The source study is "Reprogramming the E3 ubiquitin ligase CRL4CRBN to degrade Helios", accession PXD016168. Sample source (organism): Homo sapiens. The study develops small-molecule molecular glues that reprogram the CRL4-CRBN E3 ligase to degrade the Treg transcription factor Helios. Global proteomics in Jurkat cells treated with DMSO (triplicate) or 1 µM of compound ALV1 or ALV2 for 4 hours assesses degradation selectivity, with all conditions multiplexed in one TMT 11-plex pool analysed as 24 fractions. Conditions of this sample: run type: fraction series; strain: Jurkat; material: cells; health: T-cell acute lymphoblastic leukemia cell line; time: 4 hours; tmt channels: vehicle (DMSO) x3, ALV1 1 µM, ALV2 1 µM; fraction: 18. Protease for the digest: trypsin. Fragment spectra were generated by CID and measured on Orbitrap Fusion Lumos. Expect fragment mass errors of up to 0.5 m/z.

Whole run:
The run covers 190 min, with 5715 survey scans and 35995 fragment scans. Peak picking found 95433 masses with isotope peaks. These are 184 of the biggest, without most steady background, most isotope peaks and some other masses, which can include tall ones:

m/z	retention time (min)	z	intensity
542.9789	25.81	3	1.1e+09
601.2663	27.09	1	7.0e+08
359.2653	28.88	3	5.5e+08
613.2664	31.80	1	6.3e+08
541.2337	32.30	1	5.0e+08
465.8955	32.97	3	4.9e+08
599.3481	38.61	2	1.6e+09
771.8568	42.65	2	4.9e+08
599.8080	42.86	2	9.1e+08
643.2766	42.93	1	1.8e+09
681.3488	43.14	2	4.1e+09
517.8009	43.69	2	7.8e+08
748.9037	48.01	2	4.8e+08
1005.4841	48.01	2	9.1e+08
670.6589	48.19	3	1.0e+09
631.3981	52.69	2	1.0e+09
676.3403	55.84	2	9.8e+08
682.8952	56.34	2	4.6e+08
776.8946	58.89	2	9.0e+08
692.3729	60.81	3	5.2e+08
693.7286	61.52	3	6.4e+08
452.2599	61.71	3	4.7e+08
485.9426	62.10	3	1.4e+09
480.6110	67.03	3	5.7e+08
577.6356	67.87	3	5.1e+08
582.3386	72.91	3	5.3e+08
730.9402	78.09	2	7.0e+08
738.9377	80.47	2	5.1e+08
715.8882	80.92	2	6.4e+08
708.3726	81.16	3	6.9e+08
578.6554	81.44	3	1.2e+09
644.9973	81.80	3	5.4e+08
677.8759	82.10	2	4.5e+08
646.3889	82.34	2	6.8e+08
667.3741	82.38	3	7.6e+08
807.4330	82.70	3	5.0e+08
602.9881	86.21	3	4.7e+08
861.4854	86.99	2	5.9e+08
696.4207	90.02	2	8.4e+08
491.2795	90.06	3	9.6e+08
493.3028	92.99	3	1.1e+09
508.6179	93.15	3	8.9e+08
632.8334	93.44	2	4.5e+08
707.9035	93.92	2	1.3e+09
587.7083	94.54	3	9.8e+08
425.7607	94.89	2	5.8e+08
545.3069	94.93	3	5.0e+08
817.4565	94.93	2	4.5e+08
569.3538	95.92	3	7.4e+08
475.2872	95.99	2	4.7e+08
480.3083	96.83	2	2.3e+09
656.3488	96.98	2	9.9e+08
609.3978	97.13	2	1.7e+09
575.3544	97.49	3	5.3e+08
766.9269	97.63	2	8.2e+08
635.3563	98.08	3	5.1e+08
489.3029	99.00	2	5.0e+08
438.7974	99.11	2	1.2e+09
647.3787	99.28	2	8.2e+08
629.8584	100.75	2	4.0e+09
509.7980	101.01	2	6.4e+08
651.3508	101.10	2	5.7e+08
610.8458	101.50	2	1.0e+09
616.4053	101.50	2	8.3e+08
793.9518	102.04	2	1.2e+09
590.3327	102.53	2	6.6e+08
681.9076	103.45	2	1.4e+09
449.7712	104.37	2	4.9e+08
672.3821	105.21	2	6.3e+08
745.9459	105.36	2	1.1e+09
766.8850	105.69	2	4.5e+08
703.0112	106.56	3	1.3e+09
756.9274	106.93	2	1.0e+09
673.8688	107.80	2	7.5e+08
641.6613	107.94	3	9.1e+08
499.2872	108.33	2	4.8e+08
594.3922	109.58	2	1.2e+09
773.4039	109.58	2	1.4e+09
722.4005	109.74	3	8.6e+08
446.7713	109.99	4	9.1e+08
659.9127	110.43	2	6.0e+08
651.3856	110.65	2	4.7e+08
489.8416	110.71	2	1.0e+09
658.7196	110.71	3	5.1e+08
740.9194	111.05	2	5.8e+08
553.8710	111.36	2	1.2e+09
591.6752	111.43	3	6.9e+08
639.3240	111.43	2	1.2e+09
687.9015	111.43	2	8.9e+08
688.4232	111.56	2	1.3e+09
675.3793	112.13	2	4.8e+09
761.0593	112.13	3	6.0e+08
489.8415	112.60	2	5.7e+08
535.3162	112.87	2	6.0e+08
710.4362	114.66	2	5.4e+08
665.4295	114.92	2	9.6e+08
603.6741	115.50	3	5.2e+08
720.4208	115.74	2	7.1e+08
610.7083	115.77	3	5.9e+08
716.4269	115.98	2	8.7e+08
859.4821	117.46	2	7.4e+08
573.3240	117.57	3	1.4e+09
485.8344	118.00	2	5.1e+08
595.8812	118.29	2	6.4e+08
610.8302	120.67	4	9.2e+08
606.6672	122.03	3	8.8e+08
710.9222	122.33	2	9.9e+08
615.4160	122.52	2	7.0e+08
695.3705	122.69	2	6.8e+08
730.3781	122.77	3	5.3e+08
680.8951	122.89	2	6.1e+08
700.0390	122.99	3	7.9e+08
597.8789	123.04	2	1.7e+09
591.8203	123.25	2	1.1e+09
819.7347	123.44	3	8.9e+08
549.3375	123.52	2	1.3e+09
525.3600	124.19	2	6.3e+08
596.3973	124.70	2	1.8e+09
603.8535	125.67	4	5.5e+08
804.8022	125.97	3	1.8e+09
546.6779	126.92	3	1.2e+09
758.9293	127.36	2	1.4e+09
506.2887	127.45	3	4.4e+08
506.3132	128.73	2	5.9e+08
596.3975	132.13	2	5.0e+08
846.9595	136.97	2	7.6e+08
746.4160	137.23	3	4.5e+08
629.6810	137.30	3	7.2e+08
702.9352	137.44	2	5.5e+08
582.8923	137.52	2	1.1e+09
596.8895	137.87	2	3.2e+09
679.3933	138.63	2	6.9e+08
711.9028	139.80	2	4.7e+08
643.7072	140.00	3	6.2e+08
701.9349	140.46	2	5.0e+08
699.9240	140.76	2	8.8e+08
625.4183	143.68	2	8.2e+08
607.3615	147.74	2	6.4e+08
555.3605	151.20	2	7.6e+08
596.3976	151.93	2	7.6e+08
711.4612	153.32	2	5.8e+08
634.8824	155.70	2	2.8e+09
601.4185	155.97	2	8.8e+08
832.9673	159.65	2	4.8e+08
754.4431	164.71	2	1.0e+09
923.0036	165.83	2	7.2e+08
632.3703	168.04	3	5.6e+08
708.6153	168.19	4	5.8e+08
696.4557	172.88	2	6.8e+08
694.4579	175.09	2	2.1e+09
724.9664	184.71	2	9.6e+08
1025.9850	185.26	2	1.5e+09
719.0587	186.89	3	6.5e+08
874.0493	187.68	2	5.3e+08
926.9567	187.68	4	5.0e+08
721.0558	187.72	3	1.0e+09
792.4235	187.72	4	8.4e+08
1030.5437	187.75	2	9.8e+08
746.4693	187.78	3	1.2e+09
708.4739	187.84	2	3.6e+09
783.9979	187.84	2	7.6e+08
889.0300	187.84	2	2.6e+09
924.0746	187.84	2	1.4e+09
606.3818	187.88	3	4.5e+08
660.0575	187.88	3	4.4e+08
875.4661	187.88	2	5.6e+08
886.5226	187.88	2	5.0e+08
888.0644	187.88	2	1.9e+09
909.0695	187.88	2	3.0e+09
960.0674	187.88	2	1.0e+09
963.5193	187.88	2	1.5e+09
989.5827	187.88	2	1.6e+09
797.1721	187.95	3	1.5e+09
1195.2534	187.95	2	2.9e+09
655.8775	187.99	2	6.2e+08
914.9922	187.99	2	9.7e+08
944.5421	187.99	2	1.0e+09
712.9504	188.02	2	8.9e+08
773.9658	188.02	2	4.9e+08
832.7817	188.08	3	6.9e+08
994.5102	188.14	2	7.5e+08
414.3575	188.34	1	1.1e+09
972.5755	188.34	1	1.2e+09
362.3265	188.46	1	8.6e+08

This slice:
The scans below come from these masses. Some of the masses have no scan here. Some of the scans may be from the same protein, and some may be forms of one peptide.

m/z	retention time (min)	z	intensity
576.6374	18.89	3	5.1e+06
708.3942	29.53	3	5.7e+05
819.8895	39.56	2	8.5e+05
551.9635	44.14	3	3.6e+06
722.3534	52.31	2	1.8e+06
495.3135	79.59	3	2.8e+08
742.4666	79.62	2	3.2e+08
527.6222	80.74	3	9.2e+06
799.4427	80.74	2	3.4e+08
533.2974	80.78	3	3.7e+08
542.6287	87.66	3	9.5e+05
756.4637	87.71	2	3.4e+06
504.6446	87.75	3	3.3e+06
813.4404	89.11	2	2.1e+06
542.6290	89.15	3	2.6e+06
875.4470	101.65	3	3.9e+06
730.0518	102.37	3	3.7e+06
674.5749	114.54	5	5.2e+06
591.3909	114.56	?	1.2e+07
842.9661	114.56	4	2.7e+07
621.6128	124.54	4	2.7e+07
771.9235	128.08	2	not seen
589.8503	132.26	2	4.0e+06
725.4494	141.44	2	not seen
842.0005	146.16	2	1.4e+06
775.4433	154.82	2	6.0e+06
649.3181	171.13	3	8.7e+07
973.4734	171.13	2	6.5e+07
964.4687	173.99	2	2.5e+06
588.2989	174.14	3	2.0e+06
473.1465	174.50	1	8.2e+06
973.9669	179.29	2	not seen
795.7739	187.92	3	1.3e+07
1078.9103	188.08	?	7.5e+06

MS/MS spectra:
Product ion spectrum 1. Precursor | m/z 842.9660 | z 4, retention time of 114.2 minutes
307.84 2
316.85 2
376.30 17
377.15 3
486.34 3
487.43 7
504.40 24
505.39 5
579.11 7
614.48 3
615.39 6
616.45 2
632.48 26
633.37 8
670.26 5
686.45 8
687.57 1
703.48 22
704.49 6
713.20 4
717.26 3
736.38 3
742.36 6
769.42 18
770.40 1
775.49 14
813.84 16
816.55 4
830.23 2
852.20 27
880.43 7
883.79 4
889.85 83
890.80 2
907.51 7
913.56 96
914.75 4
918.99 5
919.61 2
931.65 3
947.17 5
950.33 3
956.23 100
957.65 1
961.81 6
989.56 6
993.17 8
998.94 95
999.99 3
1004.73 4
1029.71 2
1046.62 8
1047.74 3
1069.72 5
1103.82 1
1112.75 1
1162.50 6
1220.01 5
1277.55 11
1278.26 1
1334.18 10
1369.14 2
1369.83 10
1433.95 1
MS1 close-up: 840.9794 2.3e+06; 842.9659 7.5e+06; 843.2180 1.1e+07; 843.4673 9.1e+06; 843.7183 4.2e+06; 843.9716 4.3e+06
Assignments:
y1: 376.30
y2: 504.40
y3: 632.48
y4: 703.48
y5: 816.55
y6: 931.65
y7: 1046.62
b4^2: 579.11
b10^2: 947.17
b11^2: 1004.73
b14^3: 775.49
b15^3: 813.84
b16^2: 1277.55
b16^3: 852.20
b17^2: 1334.18
b17^3: 889.85
b19^3: 956.23
b20^3: 998.94
y2-18: 486.34
y2-17: 487.43
y3-18: 614.48
y3-17: 615.39
y4-17: 686.45
b14-18^3 or b14-17^3: 769.42
b18^3 or y6-18: 913.56
y1 M+1: 377.15
y2 M+1: 505.39
y3-17 M+1: 616.45
y3 M+1: 633.37
y4-17 M+1: 687.57
y4 M+1: 704.49
y7 M+1: 1047.74
Top hit: [TMT6plex]-K[TMT6plex]K[TMT6plex]PDYLPYAEDESVDDLAQQK[TMT6plex]
Conf.: 0.99
Source protein: U4/U6.U5 tri-snRNP-associated protein 1 (SART1, O43290)

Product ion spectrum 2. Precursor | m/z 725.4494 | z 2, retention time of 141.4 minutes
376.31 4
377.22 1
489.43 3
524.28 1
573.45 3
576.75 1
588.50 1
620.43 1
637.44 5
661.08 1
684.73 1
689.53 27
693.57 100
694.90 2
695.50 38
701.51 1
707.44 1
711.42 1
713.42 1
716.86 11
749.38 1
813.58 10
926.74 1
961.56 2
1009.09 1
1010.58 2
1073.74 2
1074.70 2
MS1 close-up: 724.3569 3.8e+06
Assignments:
y1: 376.31
y2: 489.43
y3: 588.50
y5: 813.58
y7: 1073.74
b3: 637.44
b6: 961.56
Top hit: [TMT6plex]-M[Oxidation]FLPQVIK[TMT6plex]
Conf.: 0.90
Source protein: Methionine synthase (MTR, Q99707)

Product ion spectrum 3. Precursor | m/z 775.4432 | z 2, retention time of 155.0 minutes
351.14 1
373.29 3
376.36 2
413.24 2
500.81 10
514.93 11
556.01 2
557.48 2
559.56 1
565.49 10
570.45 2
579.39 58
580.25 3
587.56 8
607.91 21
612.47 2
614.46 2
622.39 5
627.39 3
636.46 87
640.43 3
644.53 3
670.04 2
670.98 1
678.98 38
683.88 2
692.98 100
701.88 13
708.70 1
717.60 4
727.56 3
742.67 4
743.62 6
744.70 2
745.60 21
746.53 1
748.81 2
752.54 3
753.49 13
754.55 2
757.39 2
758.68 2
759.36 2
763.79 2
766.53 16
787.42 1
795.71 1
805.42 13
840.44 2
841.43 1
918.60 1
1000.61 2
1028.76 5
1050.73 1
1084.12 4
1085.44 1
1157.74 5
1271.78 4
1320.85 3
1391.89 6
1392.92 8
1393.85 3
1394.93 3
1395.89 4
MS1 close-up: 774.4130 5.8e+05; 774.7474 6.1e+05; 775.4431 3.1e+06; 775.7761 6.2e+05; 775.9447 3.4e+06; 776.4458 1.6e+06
Assignments:
y7: 805.42
b1: 587.56
b2: 644.53
b3: 745.60
b5: 1028.76
b5^2: 514.93
b6: 1157.74
b6^2: 579.39
b7^2: 607.91
b8: 1271.78
b8^2: 636.46
b9^2: 692.98
y4-17: 376.36
b3-18: 727.56
a3: 717.60
precursor-18^2: 766.53
b3 M+1: 746.53
Top hit: [TMT6plex]-K[TMT6plex]GTPWEGGLF
Conf.: 0.99
Source protein: SUMO-conjugating enzyme UBC9 (UBE2I, P63279)

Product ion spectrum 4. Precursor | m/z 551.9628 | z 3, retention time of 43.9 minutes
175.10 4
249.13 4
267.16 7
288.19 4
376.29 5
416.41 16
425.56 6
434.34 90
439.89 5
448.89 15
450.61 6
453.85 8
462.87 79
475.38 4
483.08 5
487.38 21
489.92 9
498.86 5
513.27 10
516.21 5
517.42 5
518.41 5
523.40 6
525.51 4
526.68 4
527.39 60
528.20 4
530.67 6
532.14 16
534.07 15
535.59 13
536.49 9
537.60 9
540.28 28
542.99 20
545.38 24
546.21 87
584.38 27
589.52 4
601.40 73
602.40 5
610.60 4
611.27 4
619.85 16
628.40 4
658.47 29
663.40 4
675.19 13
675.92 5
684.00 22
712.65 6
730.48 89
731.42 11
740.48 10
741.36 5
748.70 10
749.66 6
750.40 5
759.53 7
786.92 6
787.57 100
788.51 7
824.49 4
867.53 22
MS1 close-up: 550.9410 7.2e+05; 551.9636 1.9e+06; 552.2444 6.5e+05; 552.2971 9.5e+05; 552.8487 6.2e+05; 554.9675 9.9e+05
Assignments:
y1: 175.10
y2: 288.19
y4: 487.38
y5: 601.40
y6: 730.48
y7: 867.53
y7^2: 434.34
y8^2: 498.86
y11^2: 663.40
b3: 545.38
b4: 658.47
b5: 787.57
b6^2: 462.87
b10^2: 684.00
b11^2: 740.48
y8-18^2: 489.92
a3: 517.42
a5: 759.53
y3 or b2: 416.41
b7^2 or b3-18: 527.39
b8^2 or y5-17: 584.38
y10^2 or b9^2: 619.85
precursor-18^3: 546.21
y5 M+1: 602.40
y6 M+1: 731.42
b5 M+1: 788.51
Top hit: [TMT6plex]-VSELEHENAQLR
Conf.: 0.99
Source protein: Centrosomal protein of 78 kDa (CEP78, Q5JTW2)

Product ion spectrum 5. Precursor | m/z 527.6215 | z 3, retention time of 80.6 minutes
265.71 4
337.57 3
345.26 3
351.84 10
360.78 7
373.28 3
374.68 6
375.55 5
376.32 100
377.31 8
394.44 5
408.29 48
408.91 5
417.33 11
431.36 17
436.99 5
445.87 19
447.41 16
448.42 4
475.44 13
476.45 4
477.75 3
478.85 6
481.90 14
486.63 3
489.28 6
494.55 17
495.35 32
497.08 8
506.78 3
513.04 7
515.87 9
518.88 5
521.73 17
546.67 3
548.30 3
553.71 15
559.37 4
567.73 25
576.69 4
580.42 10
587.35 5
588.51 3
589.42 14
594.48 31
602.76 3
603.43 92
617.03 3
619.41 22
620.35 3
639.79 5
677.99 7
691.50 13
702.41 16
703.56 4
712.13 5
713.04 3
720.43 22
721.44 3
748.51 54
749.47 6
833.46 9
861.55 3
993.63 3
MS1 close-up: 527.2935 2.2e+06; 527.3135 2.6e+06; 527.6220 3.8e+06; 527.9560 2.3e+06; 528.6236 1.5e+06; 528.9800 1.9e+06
Assignments:
y1: 376.32
y2: 447.41
y3: 594.48
y4: 691.50
y5: 748.51
y6: 861.55
y6^2: 431.36
y7^2: 481.90
b3: 548.30
b4: 619.41
b5: 720.43
b5^2: 360.78
b6: 833.46
b6^2: 417.33
b7^2: 445.87
b8^2: 494.55
b10^2: 603.43
b5-18: 702.41
b5-18^2: 351.84
b6-18^2: 408.29
b9^2 or y9^2: 567.73
precursor-18^3: 521.73
y1 M+1: 377.31
y2 M+1: 448.42
b4 M+1: 620.35
b5-18 M+1: 703.56
b5 M+1: 721.44
y5 M+1: 749.47
Top hit: [TMT6plex]-GC[Carbamidomethyl]TATLGN[Ammonia-loss]FAK[TMT6plex]
Conf.: 0.75
Source protein: Small ribosomal subunit protein uS5 (RPS2, P15880), if the peptide is right

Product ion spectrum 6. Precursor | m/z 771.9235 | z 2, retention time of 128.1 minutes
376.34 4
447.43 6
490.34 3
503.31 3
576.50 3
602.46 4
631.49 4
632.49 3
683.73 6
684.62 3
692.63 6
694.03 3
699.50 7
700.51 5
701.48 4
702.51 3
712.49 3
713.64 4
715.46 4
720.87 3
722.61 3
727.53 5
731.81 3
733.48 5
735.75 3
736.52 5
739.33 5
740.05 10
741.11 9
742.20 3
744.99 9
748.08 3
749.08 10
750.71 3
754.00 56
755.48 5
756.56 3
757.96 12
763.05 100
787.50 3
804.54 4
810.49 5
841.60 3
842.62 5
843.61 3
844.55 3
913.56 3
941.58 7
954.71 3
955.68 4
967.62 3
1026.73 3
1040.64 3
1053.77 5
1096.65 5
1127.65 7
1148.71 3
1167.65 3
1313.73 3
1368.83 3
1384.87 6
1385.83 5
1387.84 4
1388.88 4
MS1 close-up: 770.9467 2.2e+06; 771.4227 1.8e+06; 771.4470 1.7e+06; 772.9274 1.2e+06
Assignments:
y1: 376.34
y2: 447.43
y3: 576.50
y5: 810.49
y6: 941.58
y7: 1040.64
y8: 1127.65
b2: 503.31
b3: 602.46
b4: 733.48
b5: 804.54
b6: 967.62
b7: 1096.65
b8: 1167.65
b4-18: 715.46
precursor-18^2: 763.05
Top hit: [TMT6plex]-WSVMAYEAK[TMT6plex]
Conf.: 0.99
Source protein: Diacylglycerol kinase delta (DGKD, Q16760)

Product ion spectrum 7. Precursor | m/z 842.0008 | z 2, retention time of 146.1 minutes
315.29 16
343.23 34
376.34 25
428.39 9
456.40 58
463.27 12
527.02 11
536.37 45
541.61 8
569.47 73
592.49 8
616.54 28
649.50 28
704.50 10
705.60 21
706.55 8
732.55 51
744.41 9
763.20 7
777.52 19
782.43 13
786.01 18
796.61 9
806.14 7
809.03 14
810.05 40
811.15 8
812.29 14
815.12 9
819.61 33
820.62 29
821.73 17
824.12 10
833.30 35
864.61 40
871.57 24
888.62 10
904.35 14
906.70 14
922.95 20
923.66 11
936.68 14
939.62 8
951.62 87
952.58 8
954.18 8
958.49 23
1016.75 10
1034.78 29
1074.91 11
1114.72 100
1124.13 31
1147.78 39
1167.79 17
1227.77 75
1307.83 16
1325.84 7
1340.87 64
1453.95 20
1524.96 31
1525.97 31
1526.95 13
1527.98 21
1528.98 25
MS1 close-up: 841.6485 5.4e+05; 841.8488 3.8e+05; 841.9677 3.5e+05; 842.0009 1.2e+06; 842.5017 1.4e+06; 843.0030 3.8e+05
Assignments:
y1: 376.34
y2: 536.37
y3: 649.50
y4: 777.52
y5: 864.61
y6: 951.62
y7: 1114.72
y8: 1227.77
y9: 1340.87
b1: 343.23
b2: 456.40
b3: 569.47
b4: 732.55
b5: 819.61
b6: 906.70
b7: 1034.78
b8: 1147.78
b9: 1307.83
b6-18: 888.62
b7-18: 1016.75
a1: 315.29
a2: 428.39
a3: 541.61
a4: 704.50
precursor-18^2: 833.30
y6 M+1: 952.58
Top hit: [TMT6plex]-LLLYSSQIC[Carbamidomethyl]K[TMT6plex]
Conf.: 0.99
Source protein: Tyrosine-protein kinase JAK3 (JAK3, P52333)

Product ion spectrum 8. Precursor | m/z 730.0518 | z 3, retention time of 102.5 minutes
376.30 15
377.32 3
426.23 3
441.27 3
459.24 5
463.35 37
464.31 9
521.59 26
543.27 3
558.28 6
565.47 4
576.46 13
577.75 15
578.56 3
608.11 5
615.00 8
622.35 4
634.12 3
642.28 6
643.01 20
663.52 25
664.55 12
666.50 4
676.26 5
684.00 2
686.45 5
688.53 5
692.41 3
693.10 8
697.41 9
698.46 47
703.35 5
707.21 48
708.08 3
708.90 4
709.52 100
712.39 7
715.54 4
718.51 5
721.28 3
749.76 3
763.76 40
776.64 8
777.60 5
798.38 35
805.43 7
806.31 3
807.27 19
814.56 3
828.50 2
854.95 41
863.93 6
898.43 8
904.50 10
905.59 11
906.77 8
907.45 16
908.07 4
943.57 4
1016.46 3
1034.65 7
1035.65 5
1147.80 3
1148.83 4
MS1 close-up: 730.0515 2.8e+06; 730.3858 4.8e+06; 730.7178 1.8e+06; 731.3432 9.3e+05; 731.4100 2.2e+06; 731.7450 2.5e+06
Assignments:
y1: 376.30
y2: 463.35
y3: 576.46
y4: 663.52
y5: 776.64
y6: 905.59
y7: 1034.65
y8: 1147.80
y9^2: 643.01
y12^2: 814.56
b5: 805.43
b6: 904.50
b7^2: 521.59
b8^2: 577.75
b10^2: 707.21
b11^2: 763.76
b12^2: 807.27
b3-18: 543.27
y1 M+1: 377.32
y2 M+1: 464.31
y4 M+1: 664.55
y5 M+1: 777.60
b5 M+1: 806.31
y6 M+1: 906.77
y7 M+1: 1035.65
Top hit: [TMT6plex]-EDSDEVHLEELSLSK[TMT6plex]
Conf.: 0.99
Source protein: Lymphocyte-specific protein 1 (LSP1, P33241)

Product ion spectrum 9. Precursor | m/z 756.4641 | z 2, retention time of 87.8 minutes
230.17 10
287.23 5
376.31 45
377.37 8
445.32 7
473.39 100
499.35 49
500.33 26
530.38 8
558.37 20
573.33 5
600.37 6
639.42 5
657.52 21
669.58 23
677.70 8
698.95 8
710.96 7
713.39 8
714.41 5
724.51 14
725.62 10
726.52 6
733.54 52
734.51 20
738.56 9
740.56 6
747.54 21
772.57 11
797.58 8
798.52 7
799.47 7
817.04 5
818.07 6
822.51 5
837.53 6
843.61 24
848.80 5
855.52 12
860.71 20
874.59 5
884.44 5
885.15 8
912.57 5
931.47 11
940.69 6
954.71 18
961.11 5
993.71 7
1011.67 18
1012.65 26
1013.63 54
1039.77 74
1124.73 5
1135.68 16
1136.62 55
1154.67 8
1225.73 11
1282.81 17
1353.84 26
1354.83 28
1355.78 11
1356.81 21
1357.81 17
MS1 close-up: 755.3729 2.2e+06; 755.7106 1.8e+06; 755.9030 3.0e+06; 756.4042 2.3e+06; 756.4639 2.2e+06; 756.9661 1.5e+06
Assignments:
y1: 376.31
y2: 473.39
y4: 669.58
y5: 740.56
y6: 855.52
y7: 954.71
y9: 1124.73
y10: 1225.73
b1: 287.23
b3: 445.32
b4: 558.37
b5: 657.52
b6: 772.57
b7: 843.61
b8: 940.69
b9: 1039.77
b10: 1136.62
y6-18: 837.53
b5-18: 639.42
a4: 530.38
a8: 912.57
a9: 1011.67
precursor-18^2: 747.54
y1 M+1: 377.37
Top hit: [TMT6plex]-GTGIVS[Formyl]APVPK[TMT6plex]
Conf.: 0.90
Source protein: Small ribosomal subunit protein uS5 (RPS2, P15880)

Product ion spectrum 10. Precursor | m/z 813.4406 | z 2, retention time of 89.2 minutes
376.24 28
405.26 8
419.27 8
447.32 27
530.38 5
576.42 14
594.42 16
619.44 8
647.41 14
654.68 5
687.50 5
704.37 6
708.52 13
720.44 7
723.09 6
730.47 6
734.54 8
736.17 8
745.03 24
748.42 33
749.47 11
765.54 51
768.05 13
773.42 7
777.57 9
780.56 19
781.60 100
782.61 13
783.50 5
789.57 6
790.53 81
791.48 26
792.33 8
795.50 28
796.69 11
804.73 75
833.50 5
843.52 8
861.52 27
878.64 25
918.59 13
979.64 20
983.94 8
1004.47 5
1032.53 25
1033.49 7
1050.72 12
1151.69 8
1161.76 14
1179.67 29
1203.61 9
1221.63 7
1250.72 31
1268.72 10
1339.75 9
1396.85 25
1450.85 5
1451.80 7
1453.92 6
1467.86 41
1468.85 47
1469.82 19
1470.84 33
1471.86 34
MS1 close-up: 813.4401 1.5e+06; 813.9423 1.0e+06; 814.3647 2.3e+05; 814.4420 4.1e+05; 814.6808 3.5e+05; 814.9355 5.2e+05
Assignments:
y1: 376.24
y3: 594.42
y4: 708.52
y5: 765.54
y6: 878.64
y7: 979.64
y8: 1050.72
y10: 1339.75
b4: 647.41
b5: 748.42
b6: 861.52
b7: 918.59
b8: 1032.53
b10: 1250.72
y9-18: 1161.76
b5-18: 730.47
b6-18: 843.52
a2: 419.27
a4: 619.44
a5: 720.44
a6: 833.50
a9: 1151.69
b2 or y2: 447.32
b3 or y3-18: 576.42
b9 or y9: 1179.67
precursor-18^2: 804.73
b5 M+1: 749.47
b8 M+1: 1033.49
Top hit: [TMT6plex]-GC[Carbamidomethyl]T[Formyl]ATLGNFAK[TMT6plex]
Conf.: 0.85
Source protein: Small ribosomal subunit protein uS5 (RPS2, P15880)

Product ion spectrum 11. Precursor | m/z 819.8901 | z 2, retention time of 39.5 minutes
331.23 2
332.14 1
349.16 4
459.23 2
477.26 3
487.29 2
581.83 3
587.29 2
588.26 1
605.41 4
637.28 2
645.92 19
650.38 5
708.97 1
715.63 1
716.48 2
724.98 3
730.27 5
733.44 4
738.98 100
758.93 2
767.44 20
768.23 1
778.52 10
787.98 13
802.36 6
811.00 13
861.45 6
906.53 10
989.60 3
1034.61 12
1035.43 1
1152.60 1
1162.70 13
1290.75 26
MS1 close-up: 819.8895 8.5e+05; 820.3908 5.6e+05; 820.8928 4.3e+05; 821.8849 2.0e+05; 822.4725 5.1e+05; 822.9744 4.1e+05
Assignments:
y3: 349.16
y4: 477.26
y5: 605.41
y6: 733.44
y7: 861.45
y8: 989.60
y9: 1152.60
b2: 487.29
b3: 650.38
b4: 778.52
b5: 906.53
b6: 1034.61
b7: 1162.70
b8: 1290.75
precursor-18^2: 811.00
b6 M+1: 1035.43
Top hit: [TMT6plex]-EQYQQQQQWGS
Conf.: 0.99
Source protein: Heterogeneous nuclear ribonucleoprotein D0 (HNRNPD, Q14103)

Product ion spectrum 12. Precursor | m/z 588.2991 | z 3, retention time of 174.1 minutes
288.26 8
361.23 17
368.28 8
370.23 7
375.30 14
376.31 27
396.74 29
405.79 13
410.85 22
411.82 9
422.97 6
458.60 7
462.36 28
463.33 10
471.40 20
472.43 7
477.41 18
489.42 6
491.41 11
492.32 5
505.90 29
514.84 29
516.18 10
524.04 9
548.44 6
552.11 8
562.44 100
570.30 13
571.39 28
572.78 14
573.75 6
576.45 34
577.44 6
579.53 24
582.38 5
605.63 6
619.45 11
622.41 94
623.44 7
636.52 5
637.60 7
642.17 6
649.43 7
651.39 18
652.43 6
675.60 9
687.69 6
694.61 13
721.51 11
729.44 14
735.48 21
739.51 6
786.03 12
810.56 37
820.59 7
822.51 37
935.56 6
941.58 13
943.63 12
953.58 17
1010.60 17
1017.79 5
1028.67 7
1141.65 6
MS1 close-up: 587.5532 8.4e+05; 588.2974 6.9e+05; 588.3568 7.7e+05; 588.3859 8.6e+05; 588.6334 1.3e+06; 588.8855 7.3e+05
Assignments:
y2: 288.26
y3: 375.30
y4: 462.36
y5: 622.41
y6: 735.48
y6^2: 368.28
y7: 822.51
y8: 953.58
y8^2: 477.41
b4: 739.51
b5: 810.56
b6: 941.58
b6^2: 471.40
b7: 1028.67
b7^2: 514.84
b8: 1141.65
b8^2: 571.39
b9^2: 651.39
y8-18: 935.56
b4-18: 721.51
b7-18: 1010.60
b7-18^2: 505.90
b8-18^2: 562.44
b11-18^2: 729.44
b12-18^2: 786.03
y4 M+1: 463.33
y5 M+1: 623.44
Top hit: [TMT6plex]-FFQSAMSIC[Carbamidomethyl]SSLR
Conf.: 0.99
Source protein: Small ribosomal subunit protein mS39 (PTCD3, Q96EY7)

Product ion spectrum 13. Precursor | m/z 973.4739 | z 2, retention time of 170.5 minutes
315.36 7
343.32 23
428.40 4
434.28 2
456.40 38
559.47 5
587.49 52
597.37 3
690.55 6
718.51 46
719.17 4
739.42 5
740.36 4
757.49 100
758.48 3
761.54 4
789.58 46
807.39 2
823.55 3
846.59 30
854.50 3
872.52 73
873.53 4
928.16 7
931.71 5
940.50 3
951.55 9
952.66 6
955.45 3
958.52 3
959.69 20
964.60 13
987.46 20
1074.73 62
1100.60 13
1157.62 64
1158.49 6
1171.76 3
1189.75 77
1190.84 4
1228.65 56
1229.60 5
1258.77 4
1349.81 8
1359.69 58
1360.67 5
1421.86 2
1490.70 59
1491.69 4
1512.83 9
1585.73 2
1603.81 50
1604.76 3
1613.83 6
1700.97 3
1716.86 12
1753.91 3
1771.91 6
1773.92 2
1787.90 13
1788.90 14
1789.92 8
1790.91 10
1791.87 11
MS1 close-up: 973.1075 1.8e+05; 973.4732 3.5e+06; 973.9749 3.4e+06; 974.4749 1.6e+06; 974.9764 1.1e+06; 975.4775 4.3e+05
Assignments:
y4: 434.28
y5: 597.37
y6: 757.49
y7: 872.52
y8: 987.46
y9: 1100.60
y10: 1157.62
y11: 1228.65
y12: 1359.69
y13: 1490.70
y14: 1603.81
b1: 343.32
b2: 456.40
b3: 587.49
b4: 718.51
b5: 789.58
b6: 846.59
b7: 959.69
b8: 1074.73
b9: 1189.75
b10: 1349.81
b11: 1512.83
b12: 1613.83
b13: 1700.97
b14: 1771.91
y6-18: 739.42
y7-18: 854.50
y14-18: 1585.73
b9-18: 1171.76
b14-18: 1753.91
a2: 428.40
a3: 559.47
a4: 690.55
a5: 761.54
a7: 931.71
precursor-18^2: 964.60
y6 M+1: 758.48
y7 M+1: 873.53
y10 M+1: 1158.49
b9 M+1: 1190.84
y11 M+1: 1229.60
y12 M+1: 1360.67
y13 M+1: 1491.69
y14 M+1: 1604.76
Top hit: [TMT6plex]-LLMMAGIDDC[Carbamidomethyl]YTSAR
Conf.: 0.99
Source protein: Small ribosomal subunit protein uS5 (RPS2, P15880)

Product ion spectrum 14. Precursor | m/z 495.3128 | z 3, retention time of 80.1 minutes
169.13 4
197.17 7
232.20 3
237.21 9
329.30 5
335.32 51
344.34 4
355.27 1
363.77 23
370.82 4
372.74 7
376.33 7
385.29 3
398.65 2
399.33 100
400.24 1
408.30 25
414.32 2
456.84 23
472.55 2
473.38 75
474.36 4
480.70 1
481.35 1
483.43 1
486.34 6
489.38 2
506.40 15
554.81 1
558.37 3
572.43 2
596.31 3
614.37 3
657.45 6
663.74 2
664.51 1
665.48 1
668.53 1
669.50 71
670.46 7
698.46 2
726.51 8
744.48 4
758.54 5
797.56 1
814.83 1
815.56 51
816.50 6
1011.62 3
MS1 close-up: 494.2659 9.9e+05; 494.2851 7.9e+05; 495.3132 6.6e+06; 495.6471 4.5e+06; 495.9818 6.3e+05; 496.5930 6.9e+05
Compared with scan 9, this peptide measures about 28.00 Da lighter. Recurring here: scan 9's b4, b5, y1, y2 and y4. Moved by the same mass: that scan's b6 to 744.48, b7 to 815.56, b9 to 1011.62.
Assignments:
y1: 376.33
y2: 473.38
y2^2: 237.21
y3: 572.43
y4: 669.50
y4^2: 335.32
y5^2: 370.82
y6^2: 414.32
b4: 558.37
b5: 657.45
b5^2: 329.30
b6: 744.48
b6^2: 372.74
b7: 815.56
b7^2: 408.30
b8^2: 456.84
b9: 1011.62
b9^2: 506.40
b6-18: 726.51
b6-18^2: 363.77
b7-18^2: 399.33
y2 M+1: 474.36
y4 M+1: 670.46
b7 M+1: 816.50
Top hit: [TMT6plex]-GTGIVSAPVPK[TMT6plex]
Conf.: 0.99
Source protein: Small ribosomal subunit protein uS5 (RPS2, P15880)

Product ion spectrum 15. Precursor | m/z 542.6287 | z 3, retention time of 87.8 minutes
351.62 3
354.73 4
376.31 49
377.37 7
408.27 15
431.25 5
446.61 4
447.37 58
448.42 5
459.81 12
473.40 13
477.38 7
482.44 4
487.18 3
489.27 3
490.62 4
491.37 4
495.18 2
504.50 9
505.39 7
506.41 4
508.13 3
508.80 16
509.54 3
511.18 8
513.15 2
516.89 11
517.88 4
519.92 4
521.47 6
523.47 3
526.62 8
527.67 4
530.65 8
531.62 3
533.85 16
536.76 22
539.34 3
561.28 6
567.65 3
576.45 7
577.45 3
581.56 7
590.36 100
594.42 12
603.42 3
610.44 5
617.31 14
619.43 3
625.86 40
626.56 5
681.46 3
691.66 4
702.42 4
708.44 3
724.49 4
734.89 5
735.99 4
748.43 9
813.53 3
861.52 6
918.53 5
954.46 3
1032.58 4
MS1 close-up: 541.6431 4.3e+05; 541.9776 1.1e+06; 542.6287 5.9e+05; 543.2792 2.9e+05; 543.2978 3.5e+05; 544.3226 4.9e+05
The same neutral mass as scan 10, in a different charge state. A modification may sit on another residue here, which would move the fragments between the two sites. Recurring here: scan 10's b5, b6, b7, b8, y1, y3 and y4.
Assignments:
y1: 376.31
y2: 447.37
y3: 594.42
y4: 708.44
y7^2: 504.50
b4: 619.43
b5: 748.43
b6: 861.52
b7: 918.53
b7^2: 459.81
b8: 1032.58
b8^2: 516.89
b10^2: 625.86
y3-18: 576.45
y9^2 or b9^2: 590.36
precursor-18^3: 536.76
y1 M+1: 377.37
y2 M+1: 448.42
Top hit: [TMT6plex]-GC[Carbamidomethyl]TAT[Formyl]LGNFAK[TMT6plex]
Conf.: 0.65
Lower-ranked matches: [TMT6plex]-GC[Carbamidomethyl]T[Formyl]ATLGNFAK[TMT6plex], 0.15
Too few site-determining ions to place the modification firmly.
Source protein: Small ribosomal subunit protein uS5 (RPS2, P15880), if the peptide is right

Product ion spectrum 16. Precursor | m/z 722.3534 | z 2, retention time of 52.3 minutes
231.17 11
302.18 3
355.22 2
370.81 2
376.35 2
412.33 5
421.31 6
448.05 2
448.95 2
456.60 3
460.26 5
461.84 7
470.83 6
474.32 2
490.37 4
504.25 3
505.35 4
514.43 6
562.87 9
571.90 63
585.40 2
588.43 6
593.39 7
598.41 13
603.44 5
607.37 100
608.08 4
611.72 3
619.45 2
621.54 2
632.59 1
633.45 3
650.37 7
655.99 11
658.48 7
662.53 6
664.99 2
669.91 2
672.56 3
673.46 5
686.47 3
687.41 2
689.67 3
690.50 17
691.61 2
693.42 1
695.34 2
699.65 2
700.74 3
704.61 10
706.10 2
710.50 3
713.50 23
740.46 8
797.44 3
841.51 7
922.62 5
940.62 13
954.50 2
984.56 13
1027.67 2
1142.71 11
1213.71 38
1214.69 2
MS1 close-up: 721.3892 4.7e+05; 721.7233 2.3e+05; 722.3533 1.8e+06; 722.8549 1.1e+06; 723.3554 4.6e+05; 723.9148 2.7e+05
Assignments:
y2: 231.17
y3: 302.18
y5: 504.25
b2: 490.37
b4: 740.46
b6: 940.62
b7: 1027.67
b8: 1142.71
b8^2: 571.90
b9: 1213.71
b9^2: 607.37
b10^2: 655.99
y7-18: 686.47
b6-18: 922.62
b8-18^2: 562.87
b9-18^2: 598.41
precursor-18^2: 713.50
y7-18 M+1: 687.41
b9 M+1: 1214.69
Top hit: [TMT6plex]-MEIHTVSDAPD
Conf.: 0.98
Source protein: Zinc finger and BTB domain-containing protein 34 (ZBTB34, Q8NCN2)

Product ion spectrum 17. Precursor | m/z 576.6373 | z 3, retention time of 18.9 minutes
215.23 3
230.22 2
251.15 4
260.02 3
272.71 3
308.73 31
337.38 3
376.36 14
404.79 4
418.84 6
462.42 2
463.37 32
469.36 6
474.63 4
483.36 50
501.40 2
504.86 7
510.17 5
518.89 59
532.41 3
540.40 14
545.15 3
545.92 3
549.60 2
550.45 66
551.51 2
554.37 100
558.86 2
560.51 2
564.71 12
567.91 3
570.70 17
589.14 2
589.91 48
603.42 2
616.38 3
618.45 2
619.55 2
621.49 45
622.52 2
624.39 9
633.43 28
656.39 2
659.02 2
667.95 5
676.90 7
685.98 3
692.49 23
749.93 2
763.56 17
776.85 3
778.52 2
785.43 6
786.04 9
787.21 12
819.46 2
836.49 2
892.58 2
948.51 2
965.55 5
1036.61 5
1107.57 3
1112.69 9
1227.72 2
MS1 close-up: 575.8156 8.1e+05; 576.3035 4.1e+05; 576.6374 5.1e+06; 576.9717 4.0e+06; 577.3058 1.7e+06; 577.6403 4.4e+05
Assignments:
y1: 376.36
y2: 463.37
y3: 550.45
y4: 621.49
y5: 692.49
y6: 763.56
y7: 892.58
y9: 1112.69
y10: 1227.72
b2: 501.40
b3: 616.38
b3^2: 308.73
b4^2: 337.38
b5: 836.49
b5^2: 418.84
b6: 965.55
b7: 1036.61
b7^2: 518.89
b8: 1107.57
b8^2: 554.37
b9^2: 589.91
b10^2: 633.43
b11^2: 676.90
y3-18: 532.41
y4-18: 603.42
b4-17: 656.39
b5-17: 819.46
b10-18^2: 624.39
b11-18^2: 667.95
b6^2 or b2-18: 483.36
precursor-18^3: 570.70
y3 M+1: 551.51
y4 M+1: 622.52
Top hit: [TMT6plex]-RDDGYEAAASSK[TMT6plex]
Conf.: 0.99
Source protein: U4/U6.U5 tri-snRNP-associated protein 1 (SART1, O43290)

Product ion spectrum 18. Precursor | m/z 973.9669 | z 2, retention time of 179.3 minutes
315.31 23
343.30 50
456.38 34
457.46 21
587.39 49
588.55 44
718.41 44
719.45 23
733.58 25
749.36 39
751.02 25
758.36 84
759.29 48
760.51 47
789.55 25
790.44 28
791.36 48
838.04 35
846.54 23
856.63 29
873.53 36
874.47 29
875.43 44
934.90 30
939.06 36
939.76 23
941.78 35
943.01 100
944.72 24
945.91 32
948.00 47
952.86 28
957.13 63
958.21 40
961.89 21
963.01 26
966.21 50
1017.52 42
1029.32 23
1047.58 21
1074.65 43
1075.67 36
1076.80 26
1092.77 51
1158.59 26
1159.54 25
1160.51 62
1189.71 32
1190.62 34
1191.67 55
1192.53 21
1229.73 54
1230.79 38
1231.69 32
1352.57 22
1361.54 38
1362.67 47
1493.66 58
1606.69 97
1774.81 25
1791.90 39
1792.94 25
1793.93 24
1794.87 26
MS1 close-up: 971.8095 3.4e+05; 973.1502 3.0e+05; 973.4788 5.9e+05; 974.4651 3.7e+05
Assignments: no assignments
Top hit: not identified

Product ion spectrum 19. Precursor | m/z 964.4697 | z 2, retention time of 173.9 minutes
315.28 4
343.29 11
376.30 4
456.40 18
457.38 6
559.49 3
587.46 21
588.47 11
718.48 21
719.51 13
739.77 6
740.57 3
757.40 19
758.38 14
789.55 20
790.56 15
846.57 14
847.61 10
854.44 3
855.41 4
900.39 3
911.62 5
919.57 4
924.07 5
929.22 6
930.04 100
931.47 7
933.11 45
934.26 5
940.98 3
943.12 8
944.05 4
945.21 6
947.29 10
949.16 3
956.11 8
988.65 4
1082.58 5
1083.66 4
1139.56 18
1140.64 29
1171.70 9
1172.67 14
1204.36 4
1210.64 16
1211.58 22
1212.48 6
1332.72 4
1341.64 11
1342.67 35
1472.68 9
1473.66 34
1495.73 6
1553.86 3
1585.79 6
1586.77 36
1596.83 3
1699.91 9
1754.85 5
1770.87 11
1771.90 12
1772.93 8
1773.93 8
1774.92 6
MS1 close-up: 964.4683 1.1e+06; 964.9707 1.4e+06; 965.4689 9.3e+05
Relative to scan 13, the neutral mass is about 18.01 Da lighter. Shared peaks include that scan's b1, b2, b3, b4, b5, b6 and y6. Moved by the same mass: scan 13's b9 to 1171.70, y9 to 1082.58, y10 to 1139.56, y11 to 1210.64, y12 to 1341.64.
Assignments:
y6: 757.40
y9: 1082.58
y10: 1139.56
y11: 1210.64
y12: 1341.64
y13: 1472.68
y14: 1585.79
b1: 343.29
b2: 456.40
b3: 587.46
b4: 718.48
b5: 789.55
b6: 846.57
b9: 1171.70
y7-18: 854.44
y7-17: 855.41
a3: 559.49
b2 M+1: 457.38
Top hit: [TMT6plex]-LLMMAGID[Dehydrated]DC[Carbamidomethyl]YTSAR
Conf.: 0.50
Lower-ranked matches: [TMT6plex]-LLMMAGIDD[Dehydrated]C[Carbamidomethyl]YTSAR, 0.35
Too few site-determining ions to place the modification firmly.
Source protein: Small ribosomal subunit protein uS5 (RPS2, P15880)

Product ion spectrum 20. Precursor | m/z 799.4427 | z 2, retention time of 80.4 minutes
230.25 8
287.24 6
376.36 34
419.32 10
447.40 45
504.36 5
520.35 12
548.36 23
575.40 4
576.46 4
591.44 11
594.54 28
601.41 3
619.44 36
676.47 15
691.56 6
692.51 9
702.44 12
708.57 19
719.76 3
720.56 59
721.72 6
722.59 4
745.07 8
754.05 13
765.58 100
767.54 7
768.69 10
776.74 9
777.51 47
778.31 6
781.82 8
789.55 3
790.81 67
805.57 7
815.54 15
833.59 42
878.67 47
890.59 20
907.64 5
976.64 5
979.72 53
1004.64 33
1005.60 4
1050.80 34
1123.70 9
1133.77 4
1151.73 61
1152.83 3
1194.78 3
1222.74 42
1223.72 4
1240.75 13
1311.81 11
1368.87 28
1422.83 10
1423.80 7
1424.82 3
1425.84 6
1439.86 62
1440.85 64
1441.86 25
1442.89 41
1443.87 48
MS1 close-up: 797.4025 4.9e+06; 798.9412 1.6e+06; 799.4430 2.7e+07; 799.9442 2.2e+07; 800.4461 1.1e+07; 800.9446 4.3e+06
Against scan 10, this peptide measures about 28.00 Da lighter. Recurring here: that scan's y1, y3, y4, y5, y6, y7 and y8. Moved by the same mass: that scan's b4 to 619.44, b5 to 720.56, b6 to 833.59, b7 to 890.59, b8 to 1004.64.
Assignments:
y1: 376.36
y3: 594.54
y4: 708.57
y5: 765.58
y6: 878.67
y7: 979.72
y8: 1050.80
y10: 1311.81
b1: 287.24
b3: 548.36
b4: 619.44
b5: 720.56
b6: 833.59
b7: 890.59
b8: 1004.64
b10: 1222.74
y4-17: 691.56
b4-18: 601.41
b5-18: 702.44
b6-18: 815.54
a2: 419.32
a3: 520.35
a4: 591.44
a5: 692.51
a6: 805.57
a8: 976.64
a9: 1123.70
a10: 1194.78
y2 or b2: 447.40
y9 or b9: 1151.73
precursor-18^2: 790.81
b5 M+1: 721.72
b8 M+1: 1005.60
b10 M+1: 1223.72
Top hit: [TMT6plex]-GC[Carbamidomethyl]TATLGNFAK[TMT6plex]
Conf.: 0.99
Source protein: Small ribosomal subunit protein uS5 (RPS2, P15880)

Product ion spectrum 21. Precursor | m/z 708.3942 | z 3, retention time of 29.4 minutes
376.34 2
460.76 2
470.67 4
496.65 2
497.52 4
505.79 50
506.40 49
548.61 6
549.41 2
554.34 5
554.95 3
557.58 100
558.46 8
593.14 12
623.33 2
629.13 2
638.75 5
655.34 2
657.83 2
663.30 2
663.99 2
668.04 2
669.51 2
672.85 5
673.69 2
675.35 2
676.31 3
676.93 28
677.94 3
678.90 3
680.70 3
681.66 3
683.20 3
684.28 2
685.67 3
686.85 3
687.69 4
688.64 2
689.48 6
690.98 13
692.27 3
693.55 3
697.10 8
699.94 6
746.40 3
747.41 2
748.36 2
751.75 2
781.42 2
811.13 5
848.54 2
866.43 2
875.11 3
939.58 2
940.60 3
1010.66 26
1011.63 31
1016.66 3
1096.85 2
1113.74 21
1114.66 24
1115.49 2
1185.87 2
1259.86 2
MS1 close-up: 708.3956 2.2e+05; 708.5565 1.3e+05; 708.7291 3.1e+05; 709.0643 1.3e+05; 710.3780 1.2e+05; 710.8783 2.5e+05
Assignments:
y1: 376.34
y5: 848.54
y7: 1016.66
y8: 1113.74
y8^2: 557.58
y9^2: 593.14
y11^2: 685.67
b8: 1010.66
b8^2: 505.79
b9^2: 554.34
Top hit: K[TMT6plex]PPAMGQAPPATNEQK[TMT6plex]
Conf.: 0.95
Source protein: Serine/threonine-protein kinase tousled-like 2 (TLK2, Q86UE8)

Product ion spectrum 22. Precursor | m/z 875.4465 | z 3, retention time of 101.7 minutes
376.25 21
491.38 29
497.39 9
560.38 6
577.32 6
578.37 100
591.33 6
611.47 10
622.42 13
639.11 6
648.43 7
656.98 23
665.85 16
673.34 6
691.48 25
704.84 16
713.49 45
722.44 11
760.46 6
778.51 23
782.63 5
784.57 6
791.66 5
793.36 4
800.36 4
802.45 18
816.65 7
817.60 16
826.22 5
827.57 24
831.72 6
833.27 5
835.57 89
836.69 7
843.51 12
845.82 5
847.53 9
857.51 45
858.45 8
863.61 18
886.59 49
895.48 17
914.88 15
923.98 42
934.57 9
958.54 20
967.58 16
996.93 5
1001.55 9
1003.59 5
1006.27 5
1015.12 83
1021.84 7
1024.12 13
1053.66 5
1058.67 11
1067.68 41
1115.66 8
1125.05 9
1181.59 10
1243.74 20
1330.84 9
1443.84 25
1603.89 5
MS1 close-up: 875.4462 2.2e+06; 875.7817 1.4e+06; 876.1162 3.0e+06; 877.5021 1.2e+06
Assignments:
y1: 376.25
y2: 491.38
y3: 578.37
y4: 691.48
y5: 778.51
y6: 835.57
y7: 934.57
y8: 1021.84
y9: 1181.59
y9^2: 591.33
b3: 497.39
b4: 611.47
b6: 827.57
b8: 1001.55
b9: 1115.66
b10: 1243.74
b10^2: 622.42
b11: 1330.84
b11^2: 665.85
b12: 1443.84
b12^2: 722.44
b13: 1603.89
b13^2: 802.45
b15^2: 895.48
b16^2: 923.98
b17^2: 967.58
b18^2: 1024.12
b19^2: 1067.68
b20^2: 1125.05
y3-18: 560.38
y5-18: 760.46
y6-18: 817.60
y8-18: 1003.59
y10-18^2: 639.11
b11-18^2: 656.98
b12-18^2: 713.49
b13-18^2: 793.36
b17-18^2: 958.54
b18-18^2: 1015.12
b19-18^2: 1058.67
b15-18^2 or a7: 886.59
y6 M+1: 836.69
Top hit: [TMT6plex]-GPLNSESSNQSLC[Carbamidomethyl]SVGSLSDK[TMT6plex]
Conf.: 0.99
Source protein: Serine/threonine-protein kinase tousled-like 2 (TLK2, Q86UE8)

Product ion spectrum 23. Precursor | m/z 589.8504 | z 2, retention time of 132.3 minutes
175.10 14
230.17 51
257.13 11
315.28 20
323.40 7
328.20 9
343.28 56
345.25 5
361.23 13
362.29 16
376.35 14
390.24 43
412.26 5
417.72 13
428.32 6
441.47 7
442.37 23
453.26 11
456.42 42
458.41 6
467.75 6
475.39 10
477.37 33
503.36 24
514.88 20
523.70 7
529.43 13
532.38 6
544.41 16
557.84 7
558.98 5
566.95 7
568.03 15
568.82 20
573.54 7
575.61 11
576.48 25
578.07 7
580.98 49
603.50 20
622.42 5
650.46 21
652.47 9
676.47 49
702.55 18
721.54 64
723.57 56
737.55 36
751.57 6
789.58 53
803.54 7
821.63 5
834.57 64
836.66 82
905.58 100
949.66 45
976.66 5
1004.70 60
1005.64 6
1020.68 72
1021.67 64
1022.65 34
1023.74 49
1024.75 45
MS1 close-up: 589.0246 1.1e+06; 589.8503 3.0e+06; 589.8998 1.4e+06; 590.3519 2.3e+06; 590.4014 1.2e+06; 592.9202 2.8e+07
Assignments:
y1: 175.10
y3: 345.25
y4: 458.41
y5: 529.43
y6: 676.47
y7: 789.58
b1: 390.24
b2: 503.36
b3: 650.46
b4: 721.54
b5: 834.57
b6: 905.58
b7: 1004.70
y3-17: 328.20
y4-17: 441.47
a1: 362.29
a2: 475.39
a3: 622.42
a7: 976.66
precursor-18^2: 580.98
b7 M+1: 1005.64
Top hit: [TMT6plex]-C[Carbamidomethyl]IFALAVR
Conf.: 0.99
Source protein: Isoform 2 of PHD finger protein 19 (PHF19, Q5T6S3-2) (or a close relative)

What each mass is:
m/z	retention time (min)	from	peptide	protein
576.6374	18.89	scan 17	[TMT6plex]-RDDGYEAAASSK[TMT6plex]	SART1
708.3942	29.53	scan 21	K[TMT6plex]PPAMGQAPPATNEQK[TMT6plex]	TLK2
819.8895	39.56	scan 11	[TMT6plex]-EQYQQQQQWGS	HNRNPD
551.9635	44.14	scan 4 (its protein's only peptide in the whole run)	[TMT6plex]-VSELEHENAQLR	CEP78 (rests on one peptide)
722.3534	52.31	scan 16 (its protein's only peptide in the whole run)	[TMT6plex]-MEIHTVSDAPD	ZBTB34 (rests on one peptide)
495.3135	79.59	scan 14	[TMT6plex]-GTGIVSAPVPK[TMT6plex]	RPS2
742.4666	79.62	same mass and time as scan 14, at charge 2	[TMT6plex]-GTGIVSAPVPK[TMT6plex]	RPS2
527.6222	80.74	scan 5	[TMT6plex]-GC[Carbamidomethyl]TATLGN[Ammonia-loss]FAK[TMT6plex] (uncertain)	RPS2, if the peptide is right
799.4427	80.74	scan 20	[TMT6plex]-GC[Carbamidomethyl]TATLGNFAK[TMT6plex]	RPS2
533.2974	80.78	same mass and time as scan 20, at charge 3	[TMT6plex]-GC[Carbamidomethyl]TATLGNFAK[TMT6plex]	RPS2
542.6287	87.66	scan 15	[TMT6plex]-GC[Carbamidomethyl]TAT[Formyl]LGNFAK[TMT6plex] (uncertain)	RPS2, if the peptide is right
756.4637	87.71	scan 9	[TMT6plex]-GTGIVS[Formyl]APVPK[TMT6plex]	RPS2
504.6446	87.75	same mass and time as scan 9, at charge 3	[TMT6plex]-GTGIVS[Formyl]APVPK[TMT6plex]	RPS2
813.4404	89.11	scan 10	[TMT6plex]-GC[Carbamidomethyl]T[Formyl]ATLGNFAK[TMT6plex]	RPS2
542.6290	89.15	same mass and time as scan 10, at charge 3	[TMT6plex]-GC[Carbamidomethyl]T[Formyl]ATLGNFAK[TMT6plex]	RPS2
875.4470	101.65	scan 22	[TMT6plex]-GPLNSESSNQSLC[Carbamidomethyl]SVGSLSDK[TMT6plex]	TLK2
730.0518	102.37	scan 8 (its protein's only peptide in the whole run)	[TMT6plex]-EDSDEVHLEELSLSK[TMT6plex]	LSP1 (rests on one peptide)
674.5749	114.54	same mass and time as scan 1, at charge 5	[TMT6plex]-K[TMT6plex]K[TMT6plex]PDYLPYAEDESVDDLAQQK[TMT6plex]	SART1
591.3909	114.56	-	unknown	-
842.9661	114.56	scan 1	[TMT6plex]-K[TMT6plex]K[TMT6plex]PDYLPYAEDESVDDLAQQK[TMT6plex]	SART1
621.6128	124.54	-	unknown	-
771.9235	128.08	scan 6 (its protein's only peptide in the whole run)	[TMT6plex]-WSVMAYEAK[TMT6plex]	DGKD (rests on one peptide)
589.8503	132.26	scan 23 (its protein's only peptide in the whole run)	[TMT6plex]-C[Carbamidomethyl]IFALAVR	PHF19 (or a close relative) (rests on one peptide)
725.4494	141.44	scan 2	[TMT6plex]-M[Oxidation]FLPQVIK[TMT6plex]	MTR
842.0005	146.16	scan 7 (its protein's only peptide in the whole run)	[TMT6plex]-LLLYSSQIC[Carbamidomethyl]K[TMT6plex]	JAK3 (rests on one peptide)
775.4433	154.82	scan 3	[TMT6plex]-K[TMT6plex]GTPWEGGLF	UBE2I
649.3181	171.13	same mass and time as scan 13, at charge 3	[TMT6plex]-LLMMAGIDDC[Carbamidomethyl]YTSAR	RPS2
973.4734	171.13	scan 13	[TMT6plex]-LLMMAGIDDC[Carbamidomethyl]YTSAR	RPS2
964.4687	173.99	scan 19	[TMT6plex]-LLMMAGID[Dehydrated]DC[Carbamidomethyl]YTSAR (site uncertain)	RPS2
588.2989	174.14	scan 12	[TMT6plex]-FFQSAMSIC[Carbamidomethyl]SSLR	PTCD3
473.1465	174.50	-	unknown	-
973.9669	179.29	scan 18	unknown	-
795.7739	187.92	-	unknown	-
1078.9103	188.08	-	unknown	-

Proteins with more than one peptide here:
- Scans 1 and 17: 2 peptides of U4/U6.U5 tri-snRNP-associated protein 1 (SART1, O43290). These scans cover residues 98-109 and 309-329 of its 800 residues.
- Scans 9, 10, 13, 14, 19 and 20: 3 peptides of Small ribosomal subunit protein uS5 (RPS2, P15880). These scans cover residues 201-211 and 213-238 of its 293 residues. Scans 5 and 15 may belong here too.
- Scans 21 and 22: 2 peptides of Serine/threonine-protein kinase tousled-like 2 (TLK2, Q86UE8). These scans cover residues 28-48 and 346-361 of its 772 residues.